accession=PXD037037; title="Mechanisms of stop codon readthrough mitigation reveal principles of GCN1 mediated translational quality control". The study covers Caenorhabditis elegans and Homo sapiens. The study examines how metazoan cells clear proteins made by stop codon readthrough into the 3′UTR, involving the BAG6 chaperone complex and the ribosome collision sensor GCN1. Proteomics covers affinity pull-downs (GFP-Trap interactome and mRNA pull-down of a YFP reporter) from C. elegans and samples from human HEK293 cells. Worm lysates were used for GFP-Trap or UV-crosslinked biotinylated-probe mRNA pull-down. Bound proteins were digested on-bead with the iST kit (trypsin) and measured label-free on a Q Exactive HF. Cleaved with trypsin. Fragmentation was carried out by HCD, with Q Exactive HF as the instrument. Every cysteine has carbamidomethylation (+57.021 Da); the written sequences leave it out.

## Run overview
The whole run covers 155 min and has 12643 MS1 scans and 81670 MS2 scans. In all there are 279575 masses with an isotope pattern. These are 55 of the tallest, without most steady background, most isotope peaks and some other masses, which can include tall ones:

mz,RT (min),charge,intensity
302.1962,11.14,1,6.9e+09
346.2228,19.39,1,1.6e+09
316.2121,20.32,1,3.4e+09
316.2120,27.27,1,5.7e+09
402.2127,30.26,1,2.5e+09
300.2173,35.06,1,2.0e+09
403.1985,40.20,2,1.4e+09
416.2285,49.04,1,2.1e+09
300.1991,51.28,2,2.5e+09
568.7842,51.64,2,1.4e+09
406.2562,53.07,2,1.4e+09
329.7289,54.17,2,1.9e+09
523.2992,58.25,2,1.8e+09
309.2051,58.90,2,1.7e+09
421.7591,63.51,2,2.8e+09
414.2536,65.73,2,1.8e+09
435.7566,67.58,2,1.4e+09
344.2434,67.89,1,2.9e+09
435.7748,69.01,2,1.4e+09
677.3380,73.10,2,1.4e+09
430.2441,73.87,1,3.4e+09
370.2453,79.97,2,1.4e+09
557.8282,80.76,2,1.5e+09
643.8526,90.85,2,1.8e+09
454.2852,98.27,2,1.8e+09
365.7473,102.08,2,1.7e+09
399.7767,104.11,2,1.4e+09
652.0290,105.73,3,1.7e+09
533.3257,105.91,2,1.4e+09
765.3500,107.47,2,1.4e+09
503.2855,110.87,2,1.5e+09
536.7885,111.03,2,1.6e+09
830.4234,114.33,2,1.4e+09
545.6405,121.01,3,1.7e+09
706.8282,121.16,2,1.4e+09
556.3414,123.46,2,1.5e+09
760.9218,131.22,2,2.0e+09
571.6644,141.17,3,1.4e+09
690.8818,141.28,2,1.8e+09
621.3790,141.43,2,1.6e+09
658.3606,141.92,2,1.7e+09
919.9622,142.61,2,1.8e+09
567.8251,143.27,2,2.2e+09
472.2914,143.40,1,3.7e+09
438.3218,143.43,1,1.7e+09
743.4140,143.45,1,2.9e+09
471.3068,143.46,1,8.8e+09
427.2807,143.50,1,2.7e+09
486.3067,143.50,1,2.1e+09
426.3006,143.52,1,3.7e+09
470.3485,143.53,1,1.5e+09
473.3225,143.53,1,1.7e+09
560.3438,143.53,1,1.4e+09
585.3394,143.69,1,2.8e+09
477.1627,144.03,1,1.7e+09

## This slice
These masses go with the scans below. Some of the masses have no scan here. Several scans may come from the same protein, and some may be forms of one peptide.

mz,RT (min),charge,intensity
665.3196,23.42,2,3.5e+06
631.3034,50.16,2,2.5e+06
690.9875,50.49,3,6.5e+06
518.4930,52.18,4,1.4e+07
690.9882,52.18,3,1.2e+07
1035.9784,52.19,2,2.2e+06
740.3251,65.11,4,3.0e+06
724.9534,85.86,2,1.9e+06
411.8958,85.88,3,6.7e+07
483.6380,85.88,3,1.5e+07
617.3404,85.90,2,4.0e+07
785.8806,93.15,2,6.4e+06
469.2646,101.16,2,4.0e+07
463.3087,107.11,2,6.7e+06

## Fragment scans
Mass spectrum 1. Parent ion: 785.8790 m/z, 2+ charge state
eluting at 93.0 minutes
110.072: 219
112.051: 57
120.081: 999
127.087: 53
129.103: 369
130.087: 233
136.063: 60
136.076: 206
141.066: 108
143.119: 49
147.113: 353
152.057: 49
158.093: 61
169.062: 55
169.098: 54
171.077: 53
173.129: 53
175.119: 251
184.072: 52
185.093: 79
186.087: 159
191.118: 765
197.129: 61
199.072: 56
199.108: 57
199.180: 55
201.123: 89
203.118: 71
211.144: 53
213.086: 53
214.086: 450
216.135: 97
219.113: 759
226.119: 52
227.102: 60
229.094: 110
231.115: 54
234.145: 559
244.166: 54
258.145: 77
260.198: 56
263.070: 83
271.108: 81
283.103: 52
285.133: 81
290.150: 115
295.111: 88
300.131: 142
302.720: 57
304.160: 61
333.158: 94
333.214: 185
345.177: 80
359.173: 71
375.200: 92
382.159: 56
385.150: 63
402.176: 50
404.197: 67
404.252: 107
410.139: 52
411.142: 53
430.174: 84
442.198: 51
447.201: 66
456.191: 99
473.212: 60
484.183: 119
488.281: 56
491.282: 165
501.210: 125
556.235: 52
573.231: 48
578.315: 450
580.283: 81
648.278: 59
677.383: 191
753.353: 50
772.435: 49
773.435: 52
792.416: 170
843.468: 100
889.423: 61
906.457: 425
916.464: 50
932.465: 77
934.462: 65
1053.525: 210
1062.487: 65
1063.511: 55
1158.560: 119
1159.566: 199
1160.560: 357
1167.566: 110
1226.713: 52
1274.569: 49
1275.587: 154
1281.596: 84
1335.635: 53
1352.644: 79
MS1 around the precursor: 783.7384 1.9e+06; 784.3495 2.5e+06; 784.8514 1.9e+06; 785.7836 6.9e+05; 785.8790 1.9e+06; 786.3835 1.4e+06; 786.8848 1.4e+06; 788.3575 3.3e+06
Shortlist:
#1 AFANNFNDVSSAVSK | 99%
Source protein: Domain of unknown function WSN domain-containing protein (CELE_Y57G7A.6, O76623)
Annotation: 120.08 -> immonium F; 129.10 -> y1-H2O; 130.09 -> y1-NH3; 147.11 -> y1; 158.09 -> int(AN-CO); 186.09 -> int(AN); 191.12 -> a2; 216.14 -> y2-H2O; 219.11 -> b2; 229.09 -> int(NN); 234.15 -> y2; 258.15 -> int(SAV); 290.15 -> b3; 300.13 -> int(ANN); 333.16 -> int(FAN); 333.21 -> y3; 345.18 -> int(VSSA); 404.20 -> b4; 404.25 -> y4; 447.20 -> int(FANN); 491.28 -> y5; 501.21 -> b5-NH3; 578.32 -> y6; 648.28 -> b6-NH3; 677.38 -> y7; 792.42 -> y8; 889.42 -> y9-NH3; 906.46 -> y9; 1053.53 -> y10; 1167.57 -> y11; 1352.64 -> y13

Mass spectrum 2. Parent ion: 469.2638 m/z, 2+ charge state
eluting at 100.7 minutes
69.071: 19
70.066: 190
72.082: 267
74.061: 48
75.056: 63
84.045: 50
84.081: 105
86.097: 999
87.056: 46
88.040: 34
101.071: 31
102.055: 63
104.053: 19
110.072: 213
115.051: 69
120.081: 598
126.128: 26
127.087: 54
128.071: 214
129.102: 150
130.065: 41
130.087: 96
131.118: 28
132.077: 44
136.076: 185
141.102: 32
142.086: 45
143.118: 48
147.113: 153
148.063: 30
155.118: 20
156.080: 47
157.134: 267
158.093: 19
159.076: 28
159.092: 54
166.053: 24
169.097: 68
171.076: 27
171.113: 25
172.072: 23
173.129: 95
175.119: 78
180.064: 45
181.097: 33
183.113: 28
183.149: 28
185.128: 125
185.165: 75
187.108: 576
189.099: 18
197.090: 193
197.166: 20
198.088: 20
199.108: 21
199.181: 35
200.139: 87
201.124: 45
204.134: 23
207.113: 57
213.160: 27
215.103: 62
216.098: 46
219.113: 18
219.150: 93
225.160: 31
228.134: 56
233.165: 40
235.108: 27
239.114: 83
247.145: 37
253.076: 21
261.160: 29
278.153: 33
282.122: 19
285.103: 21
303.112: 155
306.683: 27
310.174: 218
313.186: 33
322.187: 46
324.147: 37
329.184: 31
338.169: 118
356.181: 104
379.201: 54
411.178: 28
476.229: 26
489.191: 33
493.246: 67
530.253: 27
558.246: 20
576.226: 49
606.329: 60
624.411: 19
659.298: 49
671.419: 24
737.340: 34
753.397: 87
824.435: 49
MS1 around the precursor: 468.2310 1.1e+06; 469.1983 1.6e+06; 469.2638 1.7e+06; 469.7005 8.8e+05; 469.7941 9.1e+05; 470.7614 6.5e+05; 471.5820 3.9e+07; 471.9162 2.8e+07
Shortlist:
#1 LAFLNTMK | 98%
Source protein: Domain of unknown function WSN domain-containing protein (CELE_Y57G7A.6, O76623)
Annotation: 74.06 -> immonium T; 84.08 -> immonium K-NH3; 86.10 -> immonium L/I; 87.06 -> immonium N; 104.05 -> immonium M; 120.08 -> immonium F; 129.10 -> y1-H2O; 130.09 -> y1-NH3; 147.11 -> y1; 157.13 -> a2; 185.13 -> b2; 278.15 -> y2; 329.18 -> int(LNT); 379.20 -> y3; 493.25 -> y4; 606.33 -> y5; 753.40 -> y6; 824.44 -> y7

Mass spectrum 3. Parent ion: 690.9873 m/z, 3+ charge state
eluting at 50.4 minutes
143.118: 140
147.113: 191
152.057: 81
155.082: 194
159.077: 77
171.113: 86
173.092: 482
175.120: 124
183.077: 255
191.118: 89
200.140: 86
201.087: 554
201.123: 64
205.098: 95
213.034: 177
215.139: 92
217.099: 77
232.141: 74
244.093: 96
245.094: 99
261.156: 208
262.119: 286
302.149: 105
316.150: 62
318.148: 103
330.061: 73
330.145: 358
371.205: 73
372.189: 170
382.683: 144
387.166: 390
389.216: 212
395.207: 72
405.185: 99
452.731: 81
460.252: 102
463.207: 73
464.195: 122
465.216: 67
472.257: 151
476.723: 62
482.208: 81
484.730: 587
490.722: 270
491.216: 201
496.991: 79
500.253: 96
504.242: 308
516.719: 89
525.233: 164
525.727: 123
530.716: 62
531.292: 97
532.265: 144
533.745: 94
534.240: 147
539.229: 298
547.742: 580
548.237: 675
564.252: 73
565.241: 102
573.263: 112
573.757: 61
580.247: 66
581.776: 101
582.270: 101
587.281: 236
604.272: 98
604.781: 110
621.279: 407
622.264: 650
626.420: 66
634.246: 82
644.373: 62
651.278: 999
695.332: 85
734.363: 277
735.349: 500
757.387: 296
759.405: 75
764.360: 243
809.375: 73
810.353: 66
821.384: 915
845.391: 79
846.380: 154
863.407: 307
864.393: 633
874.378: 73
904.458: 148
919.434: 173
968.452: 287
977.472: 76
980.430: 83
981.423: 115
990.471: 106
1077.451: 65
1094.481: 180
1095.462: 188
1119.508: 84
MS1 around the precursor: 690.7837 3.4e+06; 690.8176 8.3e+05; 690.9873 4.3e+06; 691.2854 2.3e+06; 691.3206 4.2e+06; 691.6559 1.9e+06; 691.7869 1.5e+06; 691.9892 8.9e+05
Shortlist:
#1 TGVHHYN[+0.9840]GNNIELGTACGR | 35%
#2 TGVHHYNGN[+0.9840]NIELGTACGR | 20%
#3 TGVHHYNGNN[+0.9840]IELGTACGR | 10%
Source protein: Large ribosomal subunit protein eL30 (rpl-30, Q9XWS4), if the peptide is right
Annotation for the leading candidate: 159.08 -> b2; 175.12 -> y1; 232.14 -> y2; 395.21 -> b4; 463.21 -> y4; 482.21 -> b9-H2O++; 491.22 -> b9++; 532.27 -> b5; 539.23 -> b10-H2O++; 548.24 -> b10++; 564.25 -> y5; 604.78 -> b11++; 621.28 -> y6; 695.33 -> b6; 734.36 -> y7; 810.35 -> b7; 845.39 -> y8-H2O; 846.38 -> y8-NH3; 863.41 -> y8; 981.42 -> b9; 1077.45 -> b10-H2O; 1095.46 -> b10

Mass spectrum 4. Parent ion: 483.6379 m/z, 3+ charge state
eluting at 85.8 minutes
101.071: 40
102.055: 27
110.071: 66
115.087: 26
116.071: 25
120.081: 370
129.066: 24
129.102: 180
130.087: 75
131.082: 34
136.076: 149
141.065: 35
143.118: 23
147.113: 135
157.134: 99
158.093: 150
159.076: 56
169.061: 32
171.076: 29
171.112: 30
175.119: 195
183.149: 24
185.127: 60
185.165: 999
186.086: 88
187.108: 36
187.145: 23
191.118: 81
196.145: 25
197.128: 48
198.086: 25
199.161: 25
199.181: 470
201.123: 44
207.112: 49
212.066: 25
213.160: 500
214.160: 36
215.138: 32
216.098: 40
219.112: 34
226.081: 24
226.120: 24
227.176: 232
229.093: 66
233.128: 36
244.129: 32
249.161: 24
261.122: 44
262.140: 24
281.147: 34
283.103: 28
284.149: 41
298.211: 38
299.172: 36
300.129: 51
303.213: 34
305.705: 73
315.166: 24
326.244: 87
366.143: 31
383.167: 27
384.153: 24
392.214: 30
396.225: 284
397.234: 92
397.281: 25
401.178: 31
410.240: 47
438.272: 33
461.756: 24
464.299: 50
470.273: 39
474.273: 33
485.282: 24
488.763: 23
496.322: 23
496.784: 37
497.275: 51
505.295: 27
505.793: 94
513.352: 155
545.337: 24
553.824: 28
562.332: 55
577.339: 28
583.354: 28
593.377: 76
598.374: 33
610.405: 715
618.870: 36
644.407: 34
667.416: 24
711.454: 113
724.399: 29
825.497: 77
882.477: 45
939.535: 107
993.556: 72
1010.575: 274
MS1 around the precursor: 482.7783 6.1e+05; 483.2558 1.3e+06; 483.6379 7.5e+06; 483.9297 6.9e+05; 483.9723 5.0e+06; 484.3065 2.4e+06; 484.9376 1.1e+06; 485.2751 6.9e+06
Shortlist:
#1 LVIIANNTPPLRK | 99%
Source protein: Large ribosomal subunit protein eL30 (rpl-30, Q9XWS4)
Annotation: 129.10 -> y1-H2O; 130.09 -> y1-NH3; 147.11 -> y1; 157.13 -> int(IA-CO); 158.09 -> int(AN-CO); 185.13 -> int(IA); 185.17 -> a2; 186.09 -> int(AN); 198.09 -> int(NT-H2O); 199.18 -> int(II-CO); 213.16 -> b2; 216.10 -> int(NT); 227.18 -> int(II); 229.09 -> int(NN); 298.21 -> int(IIA); 299.17 -> int(IAN); 300.13 -> int(ANN); 303.21 -> y2; 305.71 -> y5++; 326.24 -> b3; 397.28 -> int(VIIA); 401.18 -> int(ANNT); 461.76 -> y8-NH3++; 464.30 -> int(PPLR); 470.27 -> y8++; 496.32 -> y4-NH3; 496.78 -> y9-H2O++; 497.28 -> y9-NH3++; 505.79 -> y9++; 513.35 -> y4; 553.82 -> y10-NH3++; 562.33 -> y10++; 593.38 -> y5-NH3; 610.41 -> y5; 618.87 -> y11++; 711.45 -> y6; 825.50 -> y7; 939.54 -> y8; 993.56 -> y9-NH3; 1010.58 -> y9

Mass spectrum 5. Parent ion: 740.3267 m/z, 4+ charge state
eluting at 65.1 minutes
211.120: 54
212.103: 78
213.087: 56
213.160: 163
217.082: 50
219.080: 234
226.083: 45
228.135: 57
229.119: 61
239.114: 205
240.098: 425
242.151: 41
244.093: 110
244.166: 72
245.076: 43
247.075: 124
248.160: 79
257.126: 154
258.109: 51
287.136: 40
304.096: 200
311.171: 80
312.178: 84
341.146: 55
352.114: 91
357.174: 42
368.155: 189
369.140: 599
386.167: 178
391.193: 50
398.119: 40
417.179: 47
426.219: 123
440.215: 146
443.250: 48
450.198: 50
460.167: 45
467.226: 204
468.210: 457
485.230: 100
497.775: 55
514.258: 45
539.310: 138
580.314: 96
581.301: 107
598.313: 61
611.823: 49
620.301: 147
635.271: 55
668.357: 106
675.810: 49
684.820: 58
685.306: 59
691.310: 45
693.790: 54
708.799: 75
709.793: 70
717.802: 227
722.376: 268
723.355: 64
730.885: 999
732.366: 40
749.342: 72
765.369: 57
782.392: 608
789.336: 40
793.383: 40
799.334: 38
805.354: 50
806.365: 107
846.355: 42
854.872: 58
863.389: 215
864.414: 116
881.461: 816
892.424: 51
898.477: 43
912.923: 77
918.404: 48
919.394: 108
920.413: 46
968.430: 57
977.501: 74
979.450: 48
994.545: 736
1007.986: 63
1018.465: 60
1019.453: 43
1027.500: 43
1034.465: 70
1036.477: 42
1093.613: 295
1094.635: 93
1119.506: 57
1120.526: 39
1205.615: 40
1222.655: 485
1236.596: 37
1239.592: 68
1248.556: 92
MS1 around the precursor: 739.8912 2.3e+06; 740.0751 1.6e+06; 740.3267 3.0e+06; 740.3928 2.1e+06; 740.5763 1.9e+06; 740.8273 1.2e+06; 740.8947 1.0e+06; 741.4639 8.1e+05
Shortlist:
#1 DMGLESEQDQVNNEEPEDREVHETK selected as M+1 | 99%
Source protein: Protein CDV3 homolog (CELE_F42A10.5, Q20310)
Annotation: 219.08 -> a2; 247.08 -> b2; 248.16 -> y2; 304.10 -> b3; 417.18 -> b4; 514.26 -> y4; 620.30 -> y10++; 675.81 -> y11-H2O++; 684.82 -> y11++; 749.34 -> y12++; 806.37 -> y13++; 854.87 -> y14-NH3++; 863.39 -> y14++; 898.48 -> y7; 912.92 -> y15++; 968.43 -> y16-NH3++; 1034.47 -> y17++; 1239.59 -> y10

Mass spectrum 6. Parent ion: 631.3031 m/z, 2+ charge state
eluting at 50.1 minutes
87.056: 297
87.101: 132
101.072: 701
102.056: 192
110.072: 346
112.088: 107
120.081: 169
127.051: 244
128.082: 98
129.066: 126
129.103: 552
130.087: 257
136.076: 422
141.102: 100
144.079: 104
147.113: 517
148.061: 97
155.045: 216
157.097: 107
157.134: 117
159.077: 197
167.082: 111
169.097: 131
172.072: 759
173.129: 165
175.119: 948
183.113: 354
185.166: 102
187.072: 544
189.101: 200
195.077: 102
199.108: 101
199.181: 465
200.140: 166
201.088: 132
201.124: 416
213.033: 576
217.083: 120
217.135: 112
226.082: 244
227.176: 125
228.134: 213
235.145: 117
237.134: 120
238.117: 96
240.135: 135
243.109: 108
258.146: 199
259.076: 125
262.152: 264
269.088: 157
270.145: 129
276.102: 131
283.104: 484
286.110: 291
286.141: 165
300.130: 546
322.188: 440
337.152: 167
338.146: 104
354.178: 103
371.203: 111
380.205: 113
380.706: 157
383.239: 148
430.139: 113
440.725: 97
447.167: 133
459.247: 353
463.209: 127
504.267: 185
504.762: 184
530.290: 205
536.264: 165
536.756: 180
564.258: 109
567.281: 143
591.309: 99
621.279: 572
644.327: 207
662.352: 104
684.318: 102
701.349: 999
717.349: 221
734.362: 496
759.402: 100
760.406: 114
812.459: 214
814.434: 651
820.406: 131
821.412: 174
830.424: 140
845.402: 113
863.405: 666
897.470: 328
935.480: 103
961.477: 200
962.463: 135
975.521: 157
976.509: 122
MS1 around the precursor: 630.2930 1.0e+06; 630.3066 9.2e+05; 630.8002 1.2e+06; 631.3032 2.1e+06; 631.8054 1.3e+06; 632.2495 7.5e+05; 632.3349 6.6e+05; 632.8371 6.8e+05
Shortlist:
#1 GNNIELGTACGR | 99%
Source protein: Large ribosomal subunit protein eL30 (rpl-30, Q9XWS4)
Annotation: 87.06 -> immonium N; 102.06 -> immonium E; 112.09 -> immonium R-NH3; 144.08 -> a2; 155.05 -> b2-NH3; 172.07 -> b2; 175.12 -> y1; 269.09 -> b3-NH3; 463.21 -> y4; 564.26 -> y5; 621.28 -> y6; 734.36 -> y7; 845.40 -> y8-H2O; 863.41 -> y8
Likely interfering peptide: GNQM[+15.9949]LGNAHFR [z=2] - 300.13 -> b3; 322.19 -> y2; 447.17 -> b4; 459.25 -> y3; 644.33 -> y5; 701.35 -> y6; 814.43 -> y7

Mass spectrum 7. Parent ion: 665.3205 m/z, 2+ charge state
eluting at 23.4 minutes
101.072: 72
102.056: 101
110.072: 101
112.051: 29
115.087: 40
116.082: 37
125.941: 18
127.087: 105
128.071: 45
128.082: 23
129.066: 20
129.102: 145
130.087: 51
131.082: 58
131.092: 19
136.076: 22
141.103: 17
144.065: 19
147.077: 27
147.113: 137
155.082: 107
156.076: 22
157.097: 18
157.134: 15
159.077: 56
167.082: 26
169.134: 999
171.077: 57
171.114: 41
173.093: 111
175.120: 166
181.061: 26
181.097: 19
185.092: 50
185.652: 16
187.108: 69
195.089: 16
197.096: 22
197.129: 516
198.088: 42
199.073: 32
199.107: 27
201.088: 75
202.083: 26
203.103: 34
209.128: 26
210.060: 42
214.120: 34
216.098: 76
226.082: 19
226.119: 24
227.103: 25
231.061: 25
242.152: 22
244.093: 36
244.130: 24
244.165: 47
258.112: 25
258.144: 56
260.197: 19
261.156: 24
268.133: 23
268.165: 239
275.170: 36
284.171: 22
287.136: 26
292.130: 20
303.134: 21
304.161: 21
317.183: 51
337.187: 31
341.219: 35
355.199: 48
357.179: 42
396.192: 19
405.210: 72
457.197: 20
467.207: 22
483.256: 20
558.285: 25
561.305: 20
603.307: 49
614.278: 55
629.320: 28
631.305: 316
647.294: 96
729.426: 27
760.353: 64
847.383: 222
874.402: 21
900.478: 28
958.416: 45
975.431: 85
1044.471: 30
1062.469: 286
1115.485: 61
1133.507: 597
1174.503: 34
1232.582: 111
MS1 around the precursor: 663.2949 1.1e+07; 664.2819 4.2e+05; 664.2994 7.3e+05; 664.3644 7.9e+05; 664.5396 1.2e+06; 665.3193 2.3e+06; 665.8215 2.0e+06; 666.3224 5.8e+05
Shortlist:
#1 PVASQSEPETER | 99%
Source protein: Domain of unknown function WSN domain-containing protein (CELE_Y57G7A.6, O76623)
Annotation: 101.07 -> immonium Q; 102.06 -> immonium E; 131.08 -> int(AS-CO); 159.08 -> int(AS); 169.13 -> a2; 171.11 -> int(VA); 175.12 -> y1; 197.13 -> b2; 198.09 -> int(SQ-H2O); 199.11 -> int(EP-CO); 216.10 -> int(SQ); 227.10 -> int(EP); 258.14 -> int(VAS); 268.17 -> b3; 287.14 -> y2-NH3; 304.16 -> y2; 337.19 -> b4-H2O; 355.20 -> b4; 405.21 -> y3; 483.26 -> b5; 614.28 -> y5-NH3; 631.31 -> y5; 760.35 -> y6; 847.38 -> y7; 958.42 -> y8-NH3; 975.43 -> y8; 1044.47 -> y9-H2O; 1062.47 -> y9; 1115.49 -> y10-H2O; 1133.51 -> y10; 1232.58 -> y11

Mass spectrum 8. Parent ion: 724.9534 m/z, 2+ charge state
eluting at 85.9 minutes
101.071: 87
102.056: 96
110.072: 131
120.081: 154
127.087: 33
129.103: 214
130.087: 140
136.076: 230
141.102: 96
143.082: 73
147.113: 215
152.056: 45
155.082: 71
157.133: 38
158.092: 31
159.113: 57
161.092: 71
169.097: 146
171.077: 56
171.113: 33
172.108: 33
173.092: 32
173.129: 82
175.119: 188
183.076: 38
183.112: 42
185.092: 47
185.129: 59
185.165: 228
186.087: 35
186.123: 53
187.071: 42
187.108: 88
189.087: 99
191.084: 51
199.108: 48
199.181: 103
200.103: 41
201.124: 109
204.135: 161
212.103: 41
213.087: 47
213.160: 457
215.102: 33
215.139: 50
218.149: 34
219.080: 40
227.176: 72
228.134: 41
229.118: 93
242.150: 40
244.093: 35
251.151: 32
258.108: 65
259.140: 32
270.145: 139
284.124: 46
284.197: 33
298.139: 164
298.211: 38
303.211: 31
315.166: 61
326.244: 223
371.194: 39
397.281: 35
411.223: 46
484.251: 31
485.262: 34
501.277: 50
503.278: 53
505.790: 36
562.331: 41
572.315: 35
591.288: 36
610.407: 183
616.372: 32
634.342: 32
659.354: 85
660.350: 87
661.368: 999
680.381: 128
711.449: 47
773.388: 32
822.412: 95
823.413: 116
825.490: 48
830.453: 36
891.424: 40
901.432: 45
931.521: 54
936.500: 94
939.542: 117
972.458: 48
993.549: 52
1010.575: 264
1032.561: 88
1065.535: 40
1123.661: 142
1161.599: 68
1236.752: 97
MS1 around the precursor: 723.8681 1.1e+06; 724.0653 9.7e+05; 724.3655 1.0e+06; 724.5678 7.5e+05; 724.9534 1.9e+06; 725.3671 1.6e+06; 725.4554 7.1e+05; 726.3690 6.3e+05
The same neutral mass as scan 4, at another charge and at about the same time. The peaks in common include scan 4's y2, y5, y6, y7, y8, y9, y9++ and y10++.
Shortlist:
#1 LVIIANNTPPLRK | 99%
Source protein: Large ribosomal subunit protein eL30 (rpl-30, Q9XWS4)
Annotation: 129.10 -> y1-H2O; 130.09 -> y1-NH3; 147.11 -> y1; 185.17 -> a2; 213.16 -> b2; 298.21 -> int(IIA); 303.21 -> y2; 326.24 -> b3; 397.28 -> int(VIIA); 505.79 -> y9++; 562.33 -> y10++; 610.41 -> y5; 711.45 -> y6; 825.49 -> y7; 939.54 -> y8; 993.55 -> y9-NH3; 1010.58 -> y9; 1123.66 -> y10; 1236.75 -> y11

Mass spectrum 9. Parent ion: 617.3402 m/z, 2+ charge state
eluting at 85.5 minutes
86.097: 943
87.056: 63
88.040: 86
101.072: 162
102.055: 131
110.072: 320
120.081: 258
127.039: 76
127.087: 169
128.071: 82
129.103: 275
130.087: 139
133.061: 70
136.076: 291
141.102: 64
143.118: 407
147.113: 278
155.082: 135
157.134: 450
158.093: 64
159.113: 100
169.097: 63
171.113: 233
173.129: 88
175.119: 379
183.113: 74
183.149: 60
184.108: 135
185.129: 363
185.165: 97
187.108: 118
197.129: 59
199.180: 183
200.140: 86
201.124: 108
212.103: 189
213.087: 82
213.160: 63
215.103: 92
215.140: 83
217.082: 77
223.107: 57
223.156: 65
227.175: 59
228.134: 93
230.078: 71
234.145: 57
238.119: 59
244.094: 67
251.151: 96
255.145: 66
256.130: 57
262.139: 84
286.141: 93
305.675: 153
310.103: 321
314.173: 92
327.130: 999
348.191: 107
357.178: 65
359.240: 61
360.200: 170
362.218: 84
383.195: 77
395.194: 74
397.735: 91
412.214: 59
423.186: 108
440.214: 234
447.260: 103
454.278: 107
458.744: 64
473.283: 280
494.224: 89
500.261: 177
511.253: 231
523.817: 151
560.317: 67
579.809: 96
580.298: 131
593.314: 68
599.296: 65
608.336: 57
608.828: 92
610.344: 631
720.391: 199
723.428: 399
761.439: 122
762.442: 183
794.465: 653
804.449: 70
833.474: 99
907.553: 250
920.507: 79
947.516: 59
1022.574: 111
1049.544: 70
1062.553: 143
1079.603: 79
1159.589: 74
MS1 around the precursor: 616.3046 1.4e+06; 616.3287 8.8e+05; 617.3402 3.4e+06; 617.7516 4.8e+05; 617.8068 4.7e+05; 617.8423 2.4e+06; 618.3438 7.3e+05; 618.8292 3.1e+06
Shortlist:
#1 ALESISSVVNSK | 99%
Source protein: Domain of unknown function WSN domain-containing protein (CELE_Y57G7A.6, O76623)
Annotation: 86.10 -> immonium L/I; 87.06 -> immonium N; 102.06 -> immonium E; 129.10 -> y1-H2O; 130.09 -> y1-NH3; 147.11 -> y1; 157.13 -> a2; 185.13 -> b2; 234.15 -> y2; 314.17 -> b3; 348.19 -> y3; 383.20 -> b4-H2O; 447.26 -> y4; 608.34 -> p-H2O++; 608.83 -> p-NH3++; 720.39 -> y7; 833.47 -> y8; 920.51 -> y9; 1049.54 -> y10

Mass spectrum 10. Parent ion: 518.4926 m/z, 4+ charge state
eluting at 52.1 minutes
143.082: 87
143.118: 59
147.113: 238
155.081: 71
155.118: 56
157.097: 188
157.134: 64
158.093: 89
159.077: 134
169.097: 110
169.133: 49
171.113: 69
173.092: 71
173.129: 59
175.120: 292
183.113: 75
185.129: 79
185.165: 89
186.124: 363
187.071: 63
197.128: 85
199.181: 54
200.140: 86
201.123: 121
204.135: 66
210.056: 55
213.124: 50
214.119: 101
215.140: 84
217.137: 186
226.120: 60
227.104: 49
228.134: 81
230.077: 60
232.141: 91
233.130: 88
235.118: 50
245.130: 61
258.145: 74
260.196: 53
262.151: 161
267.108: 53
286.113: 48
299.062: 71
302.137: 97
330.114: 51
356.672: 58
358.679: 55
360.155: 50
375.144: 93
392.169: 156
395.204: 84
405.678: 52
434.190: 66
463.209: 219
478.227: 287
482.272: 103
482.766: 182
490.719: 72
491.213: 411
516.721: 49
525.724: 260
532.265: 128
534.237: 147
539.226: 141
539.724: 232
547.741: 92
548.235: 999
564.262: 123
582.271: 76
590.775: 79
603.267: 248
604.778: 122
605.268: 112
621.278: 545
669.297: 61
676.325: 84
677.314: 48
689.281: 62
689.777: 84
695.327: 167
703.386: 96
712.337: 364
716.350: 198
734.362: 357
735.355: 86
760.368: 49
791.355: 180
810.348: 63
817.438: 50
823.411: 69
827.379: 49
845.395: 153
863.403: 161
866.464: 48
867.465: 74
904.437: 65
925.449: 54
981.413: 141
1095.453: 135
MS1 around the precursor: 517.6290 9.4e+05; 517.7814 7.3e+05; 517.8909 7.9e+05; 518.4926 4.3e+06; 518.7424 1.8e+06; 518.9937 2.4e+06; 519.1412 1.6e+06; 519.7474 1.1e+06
Against scan 6, the neutral mass is about 809.35 Da heavier. Recurring here: scan 6's y1, y4, y5, y6, y7 and y8. Moved by the same mass: that scan's b2 to 981.41 (b9 here).
Shortlist:
#1 TGVHHYN[+0.9840]GNNIELGTACGR | 95%
Source protein: Large ribosomal subunit protein eL30 (rpl-30, Q9XWS4)
Annotation: 143.12 -> int(LG-CO); 155.08 -> int(TA-H2O); 157.10 -> int(GV); 158.09 -> y1-NH3; 159.08 -> b2; 171.11 -> int(LG); 173.09 -> int(TA); 175.12 -> y1; 200.14 -> int(NI-CO); 228.13 -> int(NI); 232.14 -> y2; 258.15 -> b3; 286.11 -> int(GNN); 302.14 -> y6-H2O++; 358.68 -> y7-H2O++; 375.14 -> y3-NH3; 392.17 -> y3; 395.20 -> b4; 405.68 -> b7++; 434.19 -> b8++; 463.21 -> y4; 491.21 -> b9++; 532.27 -> b5; 539.23 -> b10-H2O++; 539.72 -> b10-NH3++; 548.24 -> b10++; 564.26 -> y5; 603.27 -> y6-H2O; 604.78 -> b11++; 605.27 -> y16+++; 621.28 -> y6; 669.30 -> b12++; 677.31 -> b6-H2O; 695.33 -> b6; 716.35 -> y7-H2O; 734.36 -> y7; 810.35 -> b7; 845.40 -> y8-H2O; 863.40 -> y8; 981.41 -> b9; 1095.45 -> b10

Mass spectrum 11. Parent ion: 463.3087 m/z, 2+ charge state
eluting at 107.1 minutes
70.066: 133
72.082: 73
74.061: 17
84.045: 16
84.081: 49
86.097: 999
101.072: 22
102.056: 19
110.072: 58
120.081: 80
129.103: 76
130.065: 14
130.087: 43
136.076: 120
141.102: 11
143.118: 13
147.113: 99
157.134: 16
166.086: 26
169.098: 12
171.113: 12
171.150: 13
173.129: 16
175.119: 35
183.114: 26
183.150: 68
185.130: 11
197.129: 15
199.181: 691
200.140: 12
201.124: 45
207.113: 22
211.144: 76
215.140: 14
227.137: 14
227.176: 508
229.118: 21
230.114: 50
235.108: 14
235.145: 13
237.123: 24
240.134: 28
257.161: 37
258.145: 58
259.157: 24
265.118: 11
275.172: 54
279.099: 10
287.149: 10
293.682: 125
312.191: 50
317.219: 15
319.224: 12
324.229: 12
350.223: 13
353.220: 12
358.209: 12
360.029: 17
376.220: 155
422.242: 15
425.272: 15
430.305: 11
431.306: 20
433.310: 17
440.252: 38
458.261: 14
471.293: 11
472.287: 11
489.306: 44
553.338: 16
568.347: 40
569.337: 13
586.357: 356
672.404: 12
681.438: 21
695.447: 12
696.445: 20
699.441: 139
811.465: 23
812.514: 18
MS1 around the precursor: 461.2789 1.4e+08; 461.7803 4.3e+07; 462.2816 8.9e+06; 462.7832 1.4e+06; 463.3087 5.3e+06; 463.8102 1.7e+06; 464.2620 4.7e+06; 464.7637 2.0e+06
Shortlist:
#1 LLLPLTQK | 99%
Source protein: Domain of unknown function WSN domain-containing protein (CELE_Y57G7A.6, O76623)
Annotation: 70.07 -> immonium P; 74.06 -> immonium T; 84.05 -> immonium Q-NH3; 84.08 -> immonium K-NH3; 86.10 -> immonium L/I; 101.07 -> immonium Q; 129.10 -> y1-H2O; 130.09 -> y1-NH3; 147.11 -> y1; 183.15 -> int(LP-CO); 197.13 -> int(LT-H2O); 199.18 -> a2; 211.14 -> int(LP); 215.14 -> int(LT); 227.18 -> b2; 230.11 -> int(TQ); 257.16 -> y2-H2O; 258.15 -> y2-NH3; 275.17 -> y2; 293.68 -> y5++; 312.19 -> int(PLT); 324.23 -> int(LLP); 350.22 -> y6++; 358.21 -> y3-H2O; 376.22 -> y3; 440.25 -> int(PLTQ); 471.29 -> y4-H2O; 489.31 -> y4; 568.35 -> y5-H2O; 586.36 -> y5; 699.44 -> y6

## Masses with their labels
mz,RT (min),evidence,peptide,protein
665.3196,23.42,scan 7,PVASQSEPETER,Domain of unknown function WSN domain-containing protein (O76623)
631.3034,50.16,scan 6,GNNIELGTACGR,rpl-30
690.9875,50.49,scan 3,TGVHHYN[+0.9840]GNNIELGTACGR (only a guess),"rpl-30, if the peptide is right"
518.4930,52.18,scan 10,TGVHHYN[+0.9840]GNNIELGTACGR,rpl-30
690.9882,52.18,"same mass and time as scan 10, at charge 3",TGVHHYN[+0.9840]GNNIELGTACGR,rpl-30
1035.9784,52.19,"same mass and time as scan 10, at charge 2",TGVHHYN[+0.9840]GNNIELGTACGR,rpl-30
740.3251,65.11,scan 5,DMGLESEQDQVNNEEPEDREVHETK selected as M+1,Protein CDV3 homolog (Q20310)
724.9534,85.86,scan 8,LVIIANNTPPLRK,rpl-30
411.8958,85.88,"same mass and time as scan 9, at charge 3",ALESISSVVNSK,Domain of unknown function WSN domain-containing protein (O76623)
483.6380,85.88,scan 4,LVIIANNTPPLRK,rpl-30
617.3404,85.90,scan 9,ALESISSVVNSK,Domain of unknown function WSN domain-containing protein (O76623)
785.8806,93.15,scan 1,AFANNFNDVSSAVSK,Domain of unknown function WSN domain-containing protein (O76623)
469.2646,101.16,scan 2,LAFLNTMK,Domain of unknown function WSN domain-containing protein (O76623)
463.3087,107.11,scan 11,LLLPLTQK,Domain of unknown function WSN domain-containing protein (O76623)

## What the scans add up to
- Scans 1, 2, 7, 9 and 11: 5 peptides of Domain of unknown function WSN domain-containing protein (CELE_Y57G7A.6, O76623). These scans cover residues 214-221, 418-429, 449-456, 522-536 and 819-830 of its 891 residues.
- Scans 4, 6, 8 and 10: 3 peptides of Large ribosomal subunit protein eL30 (rpl-30, Q9XWS4). These scans cover residues 47-59 and 71-89 of its 115 residues. Scan 3 may belong here too.